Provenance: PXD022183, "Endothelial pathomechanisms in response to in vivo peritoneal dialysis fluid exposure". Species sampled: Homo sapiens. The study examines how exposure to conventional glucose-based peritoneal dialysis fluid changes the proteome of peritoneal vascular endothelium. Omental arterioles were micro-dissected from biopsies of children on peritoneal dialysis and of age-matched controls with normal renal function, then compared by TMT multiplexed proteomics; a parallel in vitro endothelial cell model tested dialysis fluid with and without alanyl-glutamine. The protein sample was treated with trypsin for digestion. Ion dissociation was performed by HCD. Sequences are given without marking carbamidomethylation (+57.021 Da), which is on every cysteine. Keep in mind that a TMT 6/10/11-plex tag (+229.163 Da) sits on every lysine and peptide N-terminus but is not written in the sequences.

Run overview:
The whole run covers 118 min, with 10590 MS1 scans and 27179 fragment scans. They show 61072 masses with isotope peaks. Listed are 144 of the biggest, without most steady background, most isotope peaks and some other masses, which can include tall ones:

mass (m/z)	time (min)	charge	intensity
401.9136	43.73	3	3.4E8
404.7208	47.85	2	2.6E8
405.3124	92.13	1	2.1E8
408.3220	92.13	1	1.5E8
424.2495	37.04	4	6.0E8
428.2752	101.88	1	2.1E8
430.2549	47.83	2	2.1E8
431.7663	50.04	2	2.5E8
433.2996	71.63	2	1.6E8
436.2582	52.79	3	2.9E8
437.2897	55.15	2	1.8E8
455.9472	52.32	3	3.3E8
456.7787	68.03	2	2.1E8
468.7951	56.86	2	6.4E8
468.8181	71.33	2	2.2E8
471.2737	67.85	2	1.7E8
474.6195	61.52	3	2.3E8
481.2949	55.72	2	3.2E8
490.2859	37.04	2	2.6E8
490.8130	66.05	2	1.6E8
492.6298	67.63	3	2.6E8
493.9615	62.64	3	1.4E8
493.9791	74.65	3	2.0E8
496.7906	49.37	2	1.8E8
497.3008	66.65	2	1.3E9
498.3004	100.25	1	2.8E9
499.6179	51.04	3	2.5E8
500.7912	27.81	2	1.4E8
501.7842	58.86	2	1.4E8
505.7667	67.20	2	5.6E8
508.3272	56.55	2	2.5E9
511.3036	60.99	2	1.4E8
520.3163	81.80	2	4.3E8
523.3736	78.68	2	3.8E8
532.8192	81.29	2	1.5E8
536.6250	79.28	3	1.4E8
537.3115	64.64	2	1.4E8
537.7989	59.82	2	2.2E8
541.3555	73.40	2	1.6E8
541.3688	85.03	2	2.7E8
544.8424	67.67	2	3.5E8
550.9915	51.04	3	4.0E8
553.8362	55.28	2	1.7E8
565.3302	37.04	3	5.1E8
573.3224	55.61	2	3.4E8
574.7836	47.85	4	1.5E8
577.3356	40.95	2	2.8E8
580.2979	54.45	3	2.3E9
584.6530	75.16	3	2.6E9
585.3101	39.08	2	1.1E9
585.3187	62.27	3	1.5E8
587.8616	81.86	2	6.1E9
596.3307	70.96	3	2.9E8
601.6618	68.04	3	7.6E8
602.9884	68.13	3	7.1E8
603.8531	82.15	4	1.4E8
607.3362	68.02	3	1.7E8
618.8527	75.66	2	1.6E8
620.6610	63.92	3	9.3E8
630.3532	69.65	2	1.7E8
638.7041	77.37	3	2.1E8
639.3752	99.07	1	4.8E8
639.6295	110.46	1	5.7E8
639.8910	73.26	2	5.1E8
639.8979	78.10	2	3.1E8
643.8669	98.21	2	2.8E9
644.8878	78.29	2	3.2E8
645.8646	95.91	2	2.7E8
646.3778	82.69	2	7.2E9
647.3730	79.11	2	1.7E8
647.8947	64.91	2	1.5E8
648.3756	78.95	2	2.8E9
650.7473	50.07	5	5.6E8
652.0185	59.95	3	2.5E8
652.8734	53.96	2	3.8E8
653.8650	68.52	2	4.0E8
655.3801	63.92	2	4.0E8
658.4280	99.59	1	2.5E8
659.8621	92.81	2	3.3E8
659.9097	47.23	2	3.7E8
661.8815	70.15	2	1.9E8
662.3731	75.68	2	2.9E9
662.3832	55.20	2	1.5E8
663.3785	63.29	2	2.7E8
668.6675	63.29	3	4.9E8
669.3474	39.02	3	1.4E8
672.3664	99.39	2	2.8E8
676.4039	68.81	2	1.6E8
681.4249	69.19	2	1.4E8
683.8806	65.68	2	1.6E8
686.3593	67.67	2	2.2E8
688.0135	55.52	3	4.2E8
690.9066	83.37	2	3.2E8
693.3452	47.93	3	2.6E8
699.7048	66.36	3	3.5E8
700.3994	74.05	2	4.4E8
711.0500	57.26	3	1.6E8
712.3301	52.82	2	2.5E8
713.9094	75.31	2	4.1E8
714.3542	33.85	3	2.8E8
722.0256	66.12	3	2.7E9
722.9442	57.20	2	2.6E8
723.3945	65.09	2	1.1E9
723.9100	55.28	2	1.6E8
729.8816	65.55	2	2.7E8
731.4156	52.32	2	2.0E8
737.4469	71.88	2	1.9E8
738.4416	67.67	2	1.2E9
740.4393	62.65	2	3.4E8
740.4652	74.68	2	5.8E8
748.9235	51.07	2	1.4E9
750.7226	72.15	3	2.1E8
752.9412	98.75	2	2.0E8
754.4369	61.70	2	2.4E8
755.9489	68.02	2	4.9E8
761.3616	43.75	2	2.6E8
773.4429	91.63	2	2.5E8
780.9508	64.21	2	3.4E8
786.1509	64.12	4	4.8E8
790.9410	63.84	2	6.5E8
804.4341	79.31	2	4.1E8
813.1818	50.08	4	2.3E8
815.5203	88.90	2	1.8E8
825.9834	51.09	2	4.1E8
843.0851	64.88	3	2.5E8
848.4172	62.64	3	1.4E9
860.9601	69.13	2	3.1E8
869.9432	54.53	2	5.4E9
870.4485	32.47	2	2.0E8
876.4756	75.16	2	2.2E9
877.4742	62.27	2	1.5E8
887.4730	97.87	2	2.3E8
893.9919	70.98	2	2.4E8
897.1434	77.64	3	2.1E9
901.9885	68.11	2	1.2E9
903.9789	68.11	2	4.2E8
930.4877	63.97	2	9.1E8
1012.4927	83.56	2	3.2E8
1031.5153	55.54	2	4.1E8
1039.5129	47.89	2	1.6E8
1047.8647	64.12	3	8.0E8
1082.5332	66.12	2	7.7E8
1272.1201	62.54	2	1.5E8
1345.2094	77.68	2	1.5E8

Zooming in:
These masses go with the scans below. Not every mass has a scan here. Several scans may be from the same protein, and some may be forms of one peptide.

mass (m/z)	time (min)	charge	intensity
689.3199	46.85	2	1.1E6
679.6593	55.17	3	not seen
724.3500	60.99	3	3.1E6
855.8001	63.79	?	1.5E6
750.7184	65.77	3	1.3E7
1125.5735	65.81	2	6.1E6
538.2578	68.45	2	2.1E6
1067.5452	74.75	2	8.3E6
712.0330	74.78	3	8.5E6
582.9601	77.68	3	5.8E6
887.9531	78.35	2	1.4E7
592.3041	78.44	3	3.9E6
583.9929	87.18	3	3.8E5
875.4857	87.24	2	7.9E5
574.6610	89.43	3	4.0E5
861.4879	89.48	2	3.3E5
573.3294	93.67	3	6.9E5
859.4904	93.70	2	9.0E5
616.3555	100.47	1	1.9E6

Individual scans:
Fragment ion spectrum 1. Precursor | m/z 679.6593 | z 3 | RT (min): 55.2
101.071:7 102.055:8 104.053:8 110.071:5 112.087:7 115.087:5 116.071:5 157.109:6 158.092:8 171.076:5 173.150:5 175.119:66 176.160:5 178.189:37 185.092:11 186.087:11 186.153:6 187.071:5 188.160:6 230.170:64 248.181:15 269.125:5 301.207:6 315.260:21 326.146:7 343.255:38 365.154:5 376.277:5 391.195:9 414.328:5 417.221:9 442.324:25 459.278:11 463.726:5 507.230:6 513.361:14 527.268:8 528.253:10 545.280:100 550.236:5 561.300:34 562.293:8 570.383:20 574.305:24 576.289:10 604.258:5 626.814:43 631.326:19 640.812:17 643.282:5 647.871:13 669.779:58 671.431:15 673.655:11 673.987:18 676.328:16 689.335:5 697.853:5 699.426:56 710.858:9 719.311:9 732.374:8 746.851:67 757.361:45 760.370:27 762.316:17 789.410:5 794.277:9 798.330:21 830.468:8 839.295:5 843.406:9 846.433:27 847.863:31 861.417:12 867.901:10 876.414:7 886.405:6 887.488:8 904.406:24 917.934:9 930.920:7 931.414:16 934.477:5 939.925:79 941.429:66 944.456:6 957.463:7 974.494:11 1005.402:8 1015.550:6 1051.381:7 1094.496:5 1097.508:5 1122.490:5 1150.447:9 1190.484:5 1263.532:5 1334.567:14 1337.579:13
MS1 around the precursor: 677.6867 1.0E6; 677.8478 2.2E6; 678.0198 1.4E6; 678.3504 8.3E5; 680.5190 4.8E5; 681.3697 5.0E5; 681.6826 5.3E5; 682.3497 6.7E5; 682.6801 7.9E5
Sequence: LVAGEMGQNEPDQGGQR with a sodium ion in place of a proton (+21.982 Da); the site is not settled (0.90)
Labelled peaks: 545.280: y5; 175.119: y1; 230.170: cleaved tag; 669.779: y12²⁺; 699.426: b5; 757.361: y7; 343.255: b1; 847.863: y16²⁺; 442.324: b2; 798.330: y15²⁺; 315.260: a1; 570.383: b4; 673.987: precursor-NH3³⁺; 671.431: a5; 513.361: b3; 673.655: precursor-H2O³⁺; 528.253: y5-NH3; 417.221: y4; 158.092: y1-NH3; 830.468: b6; 887.488: b7; 1005.402: y9-NH3; 104.053: immonium M; 102.055: immonium E; 101.071: immonium Q; 112.087: immonium R-NH3; 157.109: y1-H2O; 1015.550: b8; 414.328: a2; 643.282: y6-NH3; 1190.484: y11-NH3; 604.258: y11²⁺

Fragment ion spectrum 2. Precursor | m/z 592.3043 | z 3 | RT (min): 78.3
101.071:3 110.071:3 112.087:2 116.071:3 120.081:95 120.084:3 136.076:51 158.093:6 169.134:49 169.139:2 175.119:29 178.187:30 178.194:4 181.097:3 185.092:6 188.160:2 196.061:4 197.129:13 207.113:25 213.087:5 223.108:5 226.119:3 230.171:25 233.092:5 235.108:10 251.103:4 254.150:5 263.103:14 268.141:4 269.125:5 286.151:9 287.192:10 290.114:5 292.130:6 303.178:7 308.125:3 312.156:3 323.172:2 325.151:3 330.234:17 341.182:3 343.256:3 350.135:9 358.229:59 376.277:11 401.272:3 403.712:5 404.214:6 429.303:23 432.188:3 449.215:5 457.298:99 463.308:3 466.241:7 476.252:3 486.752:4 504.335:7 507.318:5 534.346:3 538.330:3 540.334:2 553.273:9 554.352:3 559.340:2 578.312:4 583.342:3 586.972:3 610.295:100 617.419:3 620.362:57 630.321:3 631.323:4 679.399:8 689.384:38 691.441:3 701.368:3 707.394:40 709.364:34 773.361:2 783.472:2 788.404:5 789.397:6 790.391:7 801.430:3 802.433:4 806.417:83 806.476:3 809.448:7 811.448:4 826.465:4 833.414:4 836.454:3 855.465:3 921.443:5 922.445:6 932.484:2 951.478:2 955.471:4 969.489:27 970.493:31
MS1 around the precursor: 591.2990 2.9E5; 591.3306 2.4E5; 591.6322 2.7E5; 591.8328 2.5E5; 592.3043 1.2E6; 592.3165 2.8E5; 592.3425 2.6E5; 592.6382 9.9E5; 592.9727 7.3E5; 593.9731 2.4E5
Sequence: GAVYSFDPVGSYQR (0.99)
Labelled peaks: 610.295: y5; 457.298: b3; 120.081: immonium F; 806.417: y7; 358.229: b2; 620.362: b4; 136.076: immonium Y; 169.134: internal-PV-CO; 707.394: b5; 689.384: b5-H2O; 709.364: y6; 970.493: b7 13C; 175.119: y1; 969.489: b7; 230.171: cleaved tag; 207.113: internal-SF-CO; 429.303: a3; 330.234: a2; 263.103: internal-FD; 197.129: internal-PV; 287.192: b1; 235.108: internal-SF; 286.151: y2-NH3; 553.273: y4; 350.135: internal-SFD; 679.399: a5; 303.178: y2; 466.241: y3; 185.092: internal-DP-CO; 789.397: y7-NH3; 158.093: y1-NH3; 292.130: internal-YQ; 449.215: y3-NH3; 233.092: internal-YS-H2O; 403.712: y7²⁺; 788.404: y7-H2O; 921.443: y8; 223.108: internal-YS-CO; 254.150: internal-PVG; 213.087: internal-DP; 290.114: internal-GSY-H2O; 251.103: internal-YS; 341.182: internal-PVGS; 101.071: immonium Q; 308.125: internal-GSY; 312.156: internal-DPV; 836.454: b6-H2O; 112.087: immonium R-NH3; 951.478: b7-H2O

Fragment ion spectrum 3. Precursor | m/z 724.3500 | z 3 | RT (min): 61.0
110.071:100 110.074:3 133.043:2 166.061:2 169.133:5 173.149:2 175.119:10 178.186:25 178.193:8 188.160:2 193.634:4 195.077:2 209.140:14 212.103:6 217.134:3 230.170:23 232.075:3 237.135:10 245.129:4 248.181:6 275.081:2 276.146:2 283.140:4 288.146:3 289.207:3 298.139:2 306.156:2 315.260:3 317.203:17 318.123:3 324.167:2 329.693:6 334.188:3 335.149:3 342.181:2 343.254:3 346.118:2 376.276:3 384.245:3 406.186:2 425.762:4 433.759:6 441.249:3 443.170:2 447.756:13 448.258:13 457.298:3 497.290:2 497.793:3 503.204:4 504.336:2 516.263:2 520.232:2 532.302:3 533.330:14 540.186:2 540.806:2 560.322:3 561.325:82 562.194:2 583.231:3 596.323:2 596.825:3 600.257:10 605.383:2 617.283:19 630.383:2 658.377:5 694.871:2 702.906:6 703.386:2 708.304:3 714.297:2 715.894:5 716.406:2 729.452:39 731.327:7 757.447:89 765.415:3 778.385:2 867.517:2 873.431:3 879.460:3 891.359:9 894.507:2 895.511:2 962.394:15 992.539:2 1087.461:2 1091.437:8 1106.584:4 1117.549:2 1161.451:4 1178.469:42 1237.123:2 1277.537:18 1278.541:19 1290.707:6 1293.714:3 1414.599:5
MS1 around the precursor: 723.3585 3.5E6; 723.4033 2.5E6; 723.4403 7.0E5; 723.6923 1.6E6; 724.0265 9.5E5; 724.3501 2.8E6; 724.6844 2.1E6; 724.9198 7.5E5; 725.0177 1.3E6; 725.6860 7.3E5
Sequence: SPFPVHVSEACNPNACR (0.99)
Labelled peaks: 110.071: immonium H; 757.447: b5; 561.325: b3; 1178.469: y10; 729.452: a5; 230.170: cleaved tag; 1278.541: y11 13C; 617.283: y5; 1277.537: y11; 317.203: b1; 962.394: y8; 209.140: internal-VH-CO; 533.330: a3; 448.258: b6²⁺ 13C; 447.756: b6²⁺; 600.257: y5-NH3; 237.135: internal-VH; 175.119: y1; 891.359: y7; 1091.437: y9; 731.327: y6; 212.103: internal-NP; 658.377: b4; 1414.599: y12; 283.140: internal-PNA; 1161.451: y10-NH3; 503.204: y4-NH3; 245.129: internal-PF; 318.123: y2-NH3; 335.149: y2; 334.188: internal-PVH; 232.075: internal-AC; 441.249: internal-PFPV; 289.207: a1; 596.825: b9-H2O²⁺ 13C; 217.134: internal-PF-CO; 630.383: a4; 895.511: b6 13C; 275.081: internal-CN; 894.507: b6; 324.167: internal-HVS; 714.297: y6-NH3; 133.043: immonium C(cam); 406.186: y3; 497.290: b7²⁺; 540.806: b8²⁺; 520.232: y4; 306.156: internal-HVS-H2O; 346.118: internal-ACN; 596.323: b9-H2O²⁺; 342.181: internal-PFP; 443.170: internal-ACNP

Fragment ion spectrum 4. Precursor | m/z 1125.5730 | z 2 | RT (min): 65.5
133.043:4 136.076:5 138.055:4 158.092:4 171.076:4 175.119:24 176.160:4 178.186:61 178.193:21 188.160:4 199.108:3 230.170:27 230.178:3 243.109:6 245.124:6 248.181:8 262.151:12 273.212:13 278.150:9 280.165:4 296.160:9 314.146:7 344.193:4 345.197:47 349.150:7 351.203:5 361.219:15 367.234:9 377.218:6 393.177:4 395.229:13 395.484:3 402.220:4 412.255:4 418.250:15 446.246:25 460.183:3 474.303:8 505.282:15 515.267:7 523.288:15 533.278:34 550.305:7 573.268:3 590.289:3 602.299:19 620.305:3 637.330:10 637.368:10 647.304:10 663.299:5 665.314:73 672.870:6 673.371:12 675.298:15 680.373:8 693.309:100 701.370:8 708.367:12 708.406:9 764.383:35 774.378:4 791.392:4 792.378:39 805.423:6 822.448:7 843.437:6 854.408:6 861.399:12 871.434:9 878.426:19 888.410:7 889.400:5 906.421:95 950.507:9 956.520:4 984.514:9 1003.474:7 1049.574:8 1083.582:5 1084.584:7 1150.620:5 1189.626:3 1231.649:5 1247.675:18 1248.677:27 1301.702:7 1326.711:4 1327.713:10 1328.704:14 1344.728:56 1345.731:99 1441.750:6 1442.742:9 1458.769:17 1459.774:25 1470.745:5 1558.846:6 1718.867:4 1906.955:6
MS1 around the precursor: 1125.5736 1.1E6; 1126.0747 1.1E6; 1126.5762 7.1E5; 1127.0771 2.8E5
Sequence: DTSCVNPPTVQNAYIVSR (0.99)
Labelled peaks: 693.309: b4; 906.421: b6; 665.314: a4; 1344.728: y12; 345.197: b1; 792.378: b5; 764.383: a5; 533.278: b3; 1248.677: y11 13C; 230.170: cleaved tag; 446.246: b2; 1459.774: y13 13C; 175.119: y1; 878.426: a6; 1247.675: y11; 1458.769: y13; 523.288: internal-PPTVQ; 418.250: a2; 505.282: a3; 675.298: b4-H2O; 361.219: y3; 395.229: internal-PPTV; 262.151: y2; 1327.713: y12-NH3; 637.368: y5; 637.330: internal-PPTVQN; 1442.742: y13-NH3 13C; 708.406: y6; 950.507: y8; 278.150: internal-PPT-H2O; 296.160: internal-PPT; 1049.574: y9; 474.303: y4; 515.267: b3-H2O; 822.448: y7; 314.146: internal-QNA; 888.410: b6-H2O; 349.150: internal-NAY; 1003.474: b7; 243.109: internal-QN; 245.124: y2-NH3; 672.870: y12²⁺; 805.423: y7-NH3; 1441.750: y13-NH3; 1150.620: y10; 136.076: immonium Y; 889.400: b6-NH3; 344.193: y3-NH3; 133.043: immonium C(cam); 1326.711: y12-H2O; 158.092: y1-NH3; 199.108: internal-PT

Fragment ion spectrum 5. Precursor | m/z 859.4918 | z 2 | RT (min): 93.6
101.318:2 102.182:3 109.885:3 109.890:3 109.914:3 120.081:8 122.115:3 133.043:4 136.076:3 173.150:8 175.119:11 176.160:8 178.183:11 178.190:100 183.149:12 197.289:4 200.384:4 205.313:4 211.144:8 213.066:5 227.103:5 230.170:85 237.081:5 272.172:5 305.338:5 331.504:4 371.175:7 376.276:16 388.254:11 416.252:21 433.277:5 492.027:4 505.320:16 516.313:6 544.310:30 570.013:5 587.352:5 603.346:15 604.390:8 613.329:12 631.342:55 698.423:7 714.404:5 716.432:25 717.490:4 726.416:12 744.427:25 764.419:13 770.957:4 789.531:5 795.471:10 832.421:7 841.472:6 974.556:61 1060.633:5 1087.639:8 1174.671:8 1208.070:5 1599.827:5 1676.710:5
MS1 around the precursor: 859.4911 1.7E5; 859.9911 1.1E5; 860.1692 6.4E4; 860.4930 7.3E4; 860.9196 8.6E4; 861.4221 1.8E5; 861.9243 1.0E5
Sequence: WQSIPLCVEK (0.99)
Labelled peaks: 230.170: cleaved tag; 974.556: y6; 631.342: b3; 544.310: b2; 744.427: b4; 716.432: a4; 416.252: b1; 376.276: y1; 505.320: y2; 603.346: a3; 764.419: y4; 726.416: b4-H2O; 613.329: b3-H2O; 183.149: internal-IP-CO; 388.254: a1; 211.144: internal-IP; 604.390: y3; 1174.671: y8; 1087.639: y7; 371.175: internal-PLC; 516.313: a2; 841.472: b5; 133.043: immonium C(cam)

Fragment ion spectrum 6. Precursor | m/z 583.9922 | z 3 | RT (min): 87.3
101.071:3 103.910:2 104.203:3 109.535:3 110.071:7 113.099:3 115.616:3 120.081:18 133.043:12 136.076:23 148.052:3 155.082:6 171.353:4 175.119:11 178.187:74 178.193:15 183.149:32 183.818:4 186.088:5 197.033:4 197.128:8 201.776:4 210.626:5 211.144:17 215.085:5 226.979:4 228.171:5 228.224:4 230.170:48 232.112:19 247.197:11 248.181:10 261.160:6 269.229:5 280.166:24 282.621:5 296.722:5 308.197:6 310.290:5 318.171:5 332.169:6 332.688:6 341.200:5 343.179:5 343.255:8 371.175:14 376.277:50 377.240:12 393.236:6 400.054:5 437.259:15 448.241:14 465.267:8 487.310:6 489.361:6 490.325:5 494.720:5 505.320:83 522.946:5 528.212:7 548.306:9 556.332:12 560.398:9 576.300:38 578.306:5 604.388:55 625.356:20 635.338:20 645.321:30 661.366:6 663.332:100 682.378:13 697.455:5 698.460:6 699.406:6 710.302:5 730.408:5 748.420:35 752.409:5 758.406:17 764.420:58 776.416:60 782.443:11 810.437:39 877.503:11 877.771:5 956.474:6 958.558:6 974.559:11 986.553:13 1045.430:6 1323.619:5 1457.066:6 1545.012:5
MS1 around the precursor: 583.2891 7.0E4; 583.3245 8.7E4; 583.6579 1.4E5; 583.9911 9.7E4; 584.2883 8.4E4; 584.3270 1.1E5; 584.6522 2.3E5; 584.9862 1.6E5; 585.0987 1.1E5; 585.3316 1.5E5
Relative to scan 5, the neutral mass is about 31.99 Da heavier. Recurring here: that scan's y1, y2, y3, y4 and y6. Moved by the same mass: that scan's b1 to 448.241, b2 to 576.300, b3 to 663.332, b4 to 776.416.
Sequence: W[Dioxidation]QSIPLCVEK (0.90)
Labelled peaks: 663.332: b3; 505.320: y2; 776.416: b4; 764.420: y4; 604.388: y3; 376.277: y1; 230.170: cleaved tag; 576.300: b2; 748.420: a4; 183.149: internal-IP-CO; 645.321: b3-H2O; 635.338: a3; 211.144: internal-IP; 758.406: b4-H2O; 371.175: internal-PLC; 448.241: b1; 986.553: b6; 133.043: immonium C(cam); 974.559: y6; 877.503: y5; 548.306: a2; 487.310: y2-H2O; 958.558: a6; 101.071: immonium Q

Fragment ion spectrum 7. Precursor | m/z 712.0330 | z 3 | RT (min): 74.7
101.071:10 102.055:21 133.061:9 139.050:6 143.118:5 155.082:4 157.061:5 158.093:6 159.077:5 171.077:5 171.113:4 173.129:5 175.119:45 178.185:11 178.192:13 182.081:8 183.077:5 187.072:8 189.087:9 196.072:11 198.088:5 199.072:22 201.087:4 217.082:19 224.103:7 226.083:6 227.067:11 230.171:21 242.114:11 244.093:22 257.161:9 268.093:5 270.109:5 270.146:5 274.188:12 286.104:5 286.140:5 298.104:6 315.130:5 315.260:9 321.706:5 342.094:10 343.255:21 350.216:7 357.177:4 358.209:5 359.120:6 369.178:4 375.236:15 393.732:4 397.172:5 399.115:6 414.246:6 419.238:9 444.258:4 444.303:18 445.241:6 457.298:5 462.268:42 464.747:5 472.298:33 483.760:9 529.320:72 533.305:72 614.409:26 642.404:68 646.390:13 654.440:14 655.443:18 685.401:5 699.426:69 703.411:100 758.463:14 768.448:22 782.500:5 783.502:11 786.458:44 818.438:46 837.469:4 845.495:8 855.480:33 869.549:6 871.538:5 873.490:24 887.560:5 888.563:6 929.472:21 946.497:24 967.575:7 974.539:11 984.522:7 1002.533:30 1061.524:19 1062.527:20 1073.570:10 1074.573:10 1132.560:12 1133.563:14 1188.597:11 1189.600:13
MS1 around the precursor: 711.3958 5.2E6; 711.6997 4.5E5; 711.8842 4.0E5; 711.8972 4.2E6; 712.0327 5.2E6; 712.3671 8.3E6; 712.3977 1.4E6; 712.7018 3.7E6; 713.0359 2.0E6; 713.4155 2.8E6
Sequence: LEGLGSSEADQDGLASTVR (0.99)
Labelled peaks: 703.411: y7; 533.305: y5; 529.320: b3; 699.426: b5; 642.404: b4; 818.438: y8; 175.119: y1; 786.458: b6; 462.268: y4; 855.480: b7-H2O; 472.298: b2; 1002.533: b8; 614.409: a4; 873.490: b7; 946.497: y9; 768.448: b6-H2O; 199.072: internal-SE-H2O; 244.093: internal-DQ; 343.255: b1; 102.055: immonium E; 929.472: y9-NH3; 230.171: cleaved tag; 1062.527: y10 13C; 1061.524: y10; 217.082: internal-SE; 444.303: a2; 375.236: y3; 758.463: a6; 1133.563: y11 13C; 646.390: y6; 1189.600: b10 13C; 1132.560: y11; 274.188: y2; 974.539: a8; 1188.597: b10; 1074.573: b9 13C; 1073.570: b9; 101.071: immonium Q; 257.161: y2-NH3; 189.087: internal-ST; 315.260: a1; 845.495: a7; 187.072: internal-EG; 984.522: b8-H2O; 158.093: y1-NH3; 445.241: y4-NH3; 359.120: internal-DQD; 171.077: internal-ST-H2O; 159.077: internal-AS; 286.140: internal-DGL; 143.118: internal-GL-CO; 315.130: internal-ADQ; 464.747: y9-H2O²⁺; 358.209: y3-NH3; 183.077: internal-EA-H2O; 685.401: y7-H2O; 201.087: internal-EA; 171.113: internal-GL; 444.258: y4-H2O; 357.177: internal-EGLG

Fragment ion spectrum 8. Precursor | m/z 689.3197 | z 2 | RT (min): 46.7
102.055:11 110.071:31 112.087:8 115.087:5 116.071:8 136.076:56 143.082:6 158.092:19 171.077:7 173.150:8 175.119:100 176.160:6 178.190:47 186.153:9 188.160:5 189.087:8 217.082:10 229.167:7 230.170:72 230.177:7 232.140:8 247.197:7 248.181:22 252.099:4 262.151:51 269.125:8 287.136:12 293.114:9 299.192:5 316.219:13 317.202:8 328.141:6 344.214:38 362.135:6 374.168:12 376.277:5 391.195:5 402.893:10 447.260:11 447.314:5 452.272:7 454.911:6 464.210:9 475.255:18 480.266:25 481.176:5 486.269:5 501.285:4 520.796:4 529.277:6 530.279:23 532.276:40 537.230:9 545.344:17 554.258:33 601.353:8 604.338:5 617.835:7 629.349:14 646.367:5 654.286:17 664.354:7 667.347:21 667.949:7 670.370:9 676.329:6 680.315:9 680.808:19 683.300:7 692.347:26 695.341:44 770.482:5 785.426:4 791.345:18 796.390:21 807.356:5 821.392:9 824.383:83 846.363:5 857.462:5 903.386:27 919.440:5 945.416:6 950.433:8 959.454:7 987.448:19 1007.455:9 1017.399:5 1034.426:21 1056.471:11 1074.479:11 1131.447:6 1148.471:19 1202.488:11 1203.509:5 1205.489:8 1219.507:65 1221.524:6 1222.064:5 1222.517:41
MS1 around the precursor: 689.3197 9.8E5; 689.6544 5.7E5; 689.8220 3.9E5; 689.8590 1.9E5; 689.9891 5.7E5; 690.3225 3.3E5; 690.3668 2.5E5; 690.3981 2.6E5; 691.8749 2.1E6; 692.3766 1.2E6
Sequence: NMGYEYSER (0.99)
Labelled peaks: 175.119: y1; 824.383: b5; 230.170: cleaved tag; 136.076: immonium Y; 695.341: b4; 532.276: b3; 344.214: b1; 554.258: y4; 903.386: y7; 1034.426: y8; 667.347: a4; 796.390: a5; 158.092: y1-NH3; 680.808: precursor-NH3²⁺; 987.448: b6; 475.255: b2; 316.219: a1; 374.168: y3-NH3; 287.136: y2-NH3; 1056.471: b7-H2O; 447.260: a2; 102.055: immonium E; 1074.479: b7; 217.082: internal-SE; 680.315: precursor-H2O²⁺; 293.114: internal-YE; 537.230: y4-NH3; 189.087: internal-SE-CO; 112.087: immonium R-NH3; 959.454: a6; 683.300: y5; 481.176: internal-MGYE; 1017.399: y8-NH3; 846.363: y6; 807.356: b5-NH3; 391.195: y3

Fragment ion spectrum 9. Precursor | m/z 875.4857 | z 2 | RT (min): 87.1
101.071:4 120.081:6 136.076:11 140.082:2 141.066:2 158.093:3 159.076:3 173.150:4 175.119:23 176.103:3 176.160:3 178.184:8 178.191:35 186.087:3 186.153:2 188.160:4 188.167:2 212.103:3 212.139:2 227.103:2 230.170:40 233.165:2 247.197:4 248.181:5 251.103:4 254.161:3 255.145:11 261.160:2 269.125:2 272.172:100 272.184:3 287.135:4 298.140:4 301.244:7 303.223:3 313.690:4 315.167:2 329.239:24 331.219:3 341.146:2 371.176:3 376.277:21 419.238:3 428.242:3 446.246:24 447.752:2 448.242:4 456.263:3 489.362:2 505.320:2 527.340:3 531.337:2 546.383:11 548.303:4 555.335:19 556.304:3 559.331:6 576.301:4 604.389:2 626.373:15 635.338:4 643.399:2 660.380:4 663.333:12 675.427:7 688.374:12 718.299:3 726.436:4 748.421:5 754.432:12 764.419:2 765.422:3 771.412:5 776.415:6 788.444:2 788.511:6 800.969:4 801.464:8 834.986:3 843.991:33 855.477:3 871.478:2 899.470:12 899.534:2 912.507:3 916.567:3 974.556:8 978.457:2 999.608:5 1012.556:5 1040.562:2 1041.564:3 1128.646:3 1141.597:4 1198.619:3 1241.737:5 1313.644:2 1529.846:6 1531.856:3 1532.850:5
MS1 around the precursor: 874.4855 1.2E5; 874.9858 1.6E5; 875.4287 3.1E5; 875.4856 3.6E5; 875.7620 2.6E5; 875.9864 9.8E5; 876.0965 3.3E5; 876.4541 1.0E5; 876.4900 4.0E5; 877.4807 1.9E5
Sequence: W[Dioxidation]QSIPLCVEK (0.40); alternatively something unlisted (0.60)
Labelled peaks: 230.170: cleaved tag; 376.277: y1; 663.333: b3; 974.556: y6; 776.415: b4; 748.421: a4; 576.301: b2; 448.242: b1; 101.071: immonium Q; 635.338: a3; 548.303: a2; 764.419: y4; 604.389: y3; 505.320: y2

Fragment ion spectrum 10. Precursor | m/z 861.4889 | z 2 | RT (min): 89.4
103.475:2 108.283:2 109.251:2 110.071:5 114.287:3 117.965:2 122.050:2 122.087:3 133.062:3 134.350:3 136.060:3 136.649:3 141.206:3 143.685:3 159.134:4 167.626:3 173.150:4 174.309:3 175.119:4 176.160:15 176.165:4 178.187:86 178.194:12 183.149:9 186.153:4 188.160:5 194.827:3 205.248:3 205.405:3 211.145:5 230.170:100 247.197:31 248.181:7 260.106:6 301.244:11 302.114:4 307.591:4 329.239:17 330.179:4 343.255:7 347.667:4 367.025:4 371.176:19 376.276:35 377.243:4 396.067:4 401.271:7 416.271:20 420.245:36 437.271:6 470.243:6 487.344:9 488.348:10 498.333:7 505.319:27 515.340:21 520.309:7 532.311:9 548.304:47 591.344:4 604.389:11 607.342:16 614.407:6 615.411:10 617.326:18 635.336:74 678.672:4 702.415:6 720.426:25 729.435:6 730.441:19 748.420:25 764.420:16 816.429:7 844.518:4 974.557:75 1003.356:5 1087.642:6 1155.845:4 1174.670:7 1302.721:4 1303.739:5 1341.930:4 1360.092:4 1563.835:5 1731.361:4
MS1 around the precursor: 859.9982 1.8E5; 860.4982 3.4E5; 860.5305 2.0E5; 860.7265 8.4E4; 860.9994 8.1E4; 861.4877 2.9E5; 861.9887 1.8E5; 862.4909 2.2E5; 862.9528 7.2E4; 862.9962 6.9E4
Against scan 5, this peptide measures about 3.99 Da heavier. The peaks in common include scan 5's y1, y2, y3, y4, y6, y7 and y8. Moved by the same mass: scan 5's b1 to 420.245, b2 to 548.304, b3 to 635.336, b4 to 748.420.
Sequence: W[Trp->Kynurenin]QSIPLCVEK (0.90)
Labelled peaks: 230.170: cleaved tag; 974.557: y6; 635.336: b3; 548.304: b2; 420.245: b1; 376.276: y1; 505.319: y2; 720.426: a4; 748.420: b4; 371.176: internal-PLC; 617.326: b3-H2O; 607.342: a3; 764.420: y4; 604.389: y3; 1174.670: y8; 520.309: a2; 1087.642: y7; 470.243: internal-PLCV; 1302.721: y9

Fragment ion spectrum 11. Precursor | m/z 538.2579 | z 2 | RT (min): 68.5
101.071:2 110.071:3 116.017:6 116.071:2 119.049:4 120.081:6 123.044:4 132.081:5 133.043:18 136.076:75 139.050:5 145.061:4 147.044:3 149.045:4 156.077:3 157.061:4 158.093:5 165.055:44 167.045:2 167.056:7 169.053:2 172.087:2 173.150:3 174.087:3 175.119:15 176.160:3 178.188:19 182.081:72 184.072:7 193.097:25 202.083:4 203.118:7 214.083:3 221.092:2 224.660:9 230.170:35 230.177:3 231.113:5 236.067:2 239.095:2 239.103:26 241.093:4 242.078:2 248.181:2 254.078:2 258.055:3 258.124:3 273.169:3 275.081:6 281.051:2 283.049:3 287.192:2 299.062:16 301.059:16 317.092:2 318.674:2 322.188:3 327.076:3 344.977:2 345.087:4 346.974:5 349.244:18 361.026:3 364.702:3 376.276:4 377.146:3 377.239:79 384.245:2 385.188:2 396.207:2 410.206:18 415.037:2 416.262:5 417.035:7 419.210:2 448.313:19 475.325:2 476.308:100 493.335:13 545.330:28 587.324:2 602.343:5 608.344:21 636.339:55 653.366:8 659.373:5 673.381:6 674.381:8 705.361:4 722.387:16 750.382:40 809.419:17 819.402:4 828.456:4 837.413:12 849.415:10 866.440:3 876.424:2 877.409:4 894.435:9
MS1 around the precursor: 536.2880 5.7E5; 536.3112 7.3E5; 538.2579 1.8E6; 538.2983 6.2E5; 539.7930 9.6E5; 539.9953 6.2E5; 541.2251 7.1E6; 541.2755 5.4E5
Sequence: FVCNSGY (0.98)
Labelled peaks: 476.308: b2; 377.239: b1; 136.076: immonium Y; 182.081: y1; 636.339: b3; 750.382: b4; 230.170: cleaved tag; 239.103: y2; 608.344: a3; 448.313: a2; 133.043: immonium C(cam); 349.244: a1; 809.419: a5; 722.387: a4; 837.413: b5; 894.435: b6; 184.072: internal-NS-H2O; 120.081: immonium F; 275.081: internal-CN; 202.083: internal-NS; 145.061: internal-SG; 877.409: b6-NH3; 819.402: b5-H2O; 866.440: a6; 174.087: internal-NS-CO; 876.424: b6-H2O; 221.092: y2-H2O

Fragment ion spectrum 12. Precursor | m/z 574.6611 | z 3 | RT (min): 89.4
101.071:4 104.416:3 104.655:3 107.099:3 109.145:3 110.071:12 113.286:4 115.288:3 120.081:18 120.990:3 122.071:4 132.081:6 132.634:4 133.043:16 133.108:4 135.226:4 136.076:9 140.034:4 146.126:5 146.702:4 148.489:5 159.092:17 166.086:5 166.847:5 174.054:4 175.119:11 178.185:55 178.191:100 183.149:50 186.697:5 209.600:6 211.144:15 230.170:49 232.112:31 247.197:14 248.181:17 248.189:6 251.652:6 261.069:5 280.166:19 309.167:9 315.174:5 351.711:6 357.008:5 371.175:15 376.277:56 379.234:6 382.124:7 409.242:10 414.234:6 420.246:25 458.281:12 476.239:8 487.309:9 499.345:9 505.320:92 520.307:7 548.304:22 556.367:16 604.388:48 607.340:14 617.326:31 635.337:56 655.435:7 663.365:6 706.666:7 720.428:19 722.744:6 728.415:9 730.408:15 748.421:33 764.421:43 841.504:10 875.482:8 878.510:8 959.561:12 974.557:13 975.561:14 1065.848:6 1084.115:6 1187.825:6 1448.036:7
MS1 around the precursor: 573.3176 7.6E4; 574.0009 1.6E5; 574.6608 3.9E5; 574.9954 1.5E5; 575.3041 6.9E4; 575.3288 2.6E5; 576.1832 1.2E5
Same neutral mass as scan 10, at another charge and at about the same time. Recurring here: scan 10's b2, b3, b4, y1, y2, y3, y4 and y6.
Sequence: W[Trp->Kynurenin]QSIPLCVEK (0.90)
Labelled peaks: 505.320: y2; 376.277: y1; 635.337: b3; 230.170: cleaved tag; 604.388: y3; 764.421: y4; 748.421: b4; 617.326: b3-H2O; 420.246: b1; 548.304: b2; 720.428: a4; 159.092: immonium W; 133.043: immonium C(cam); 371.175: internal-PLC; 730.408: b4-H2O; 607.340: a3; 975.561: y6 13C; 974.557: y6; 487.309: y2-H2O; 520.307: a2; 101.071: immonium Q

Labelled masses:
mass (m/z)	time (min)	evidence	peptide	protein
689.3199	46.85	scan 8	NMGYEYSER	CFH
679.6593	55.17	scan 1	LVAGEMGQNEPDQGGQR + a sodium ion in place of a proton (+21.982 Da) (site open)	HSD17B10
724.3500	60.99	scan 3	SPFPVHVSEACNPNACR	FLNC
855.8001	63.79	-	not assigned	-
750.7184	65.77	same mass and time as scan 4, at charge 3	DTSCVNPPTVQNAYIVSR	CFH
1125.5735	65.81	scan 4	DTSCVNPPTVQNAYIVSR	CFH
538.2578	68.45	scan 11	FVCNSGY	CFH
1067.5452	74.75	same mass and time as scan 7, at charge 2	LEGLGSSEADQDGLASTVR	CKAP4
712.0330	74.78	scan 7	LEGLGSSEADQDGLASTVR	CKAP4
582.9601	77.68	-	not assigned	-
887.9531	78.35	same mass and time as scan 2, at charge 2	GAVYSFDPVGSYQR	PSMB1
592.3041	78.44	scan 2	GAVYSFDPVGSYQR	PSMB1
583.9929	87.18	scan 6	W[Dioxidation]QSIPLCVEK	CFH
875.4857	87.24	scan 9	W[Dioxidation]QSIPLCVEK (only a guess)	CFH, if the peptide is right
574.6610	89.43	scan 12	W[Trp->Kynurenin]QSIPLCVEK	CFH
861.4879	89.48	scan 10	W[Trp->Kynurenin]QSIPLCVEK	CFH
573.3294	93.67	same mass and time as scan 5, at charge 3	WQSIPLCVEK	CFH
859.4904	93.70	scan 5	WQSIPLCVEK	CFH
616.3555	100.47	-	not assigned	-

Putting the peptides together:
- Scans 4, 5, 6, 8, 10, 11 and 12: 4 peptides of Complement factor H (CFH, P08603). These scans cover residues 176-182, 238-246, 858-867 and 1045-1062 of its 1231 residues. Scan 9 may belong here too.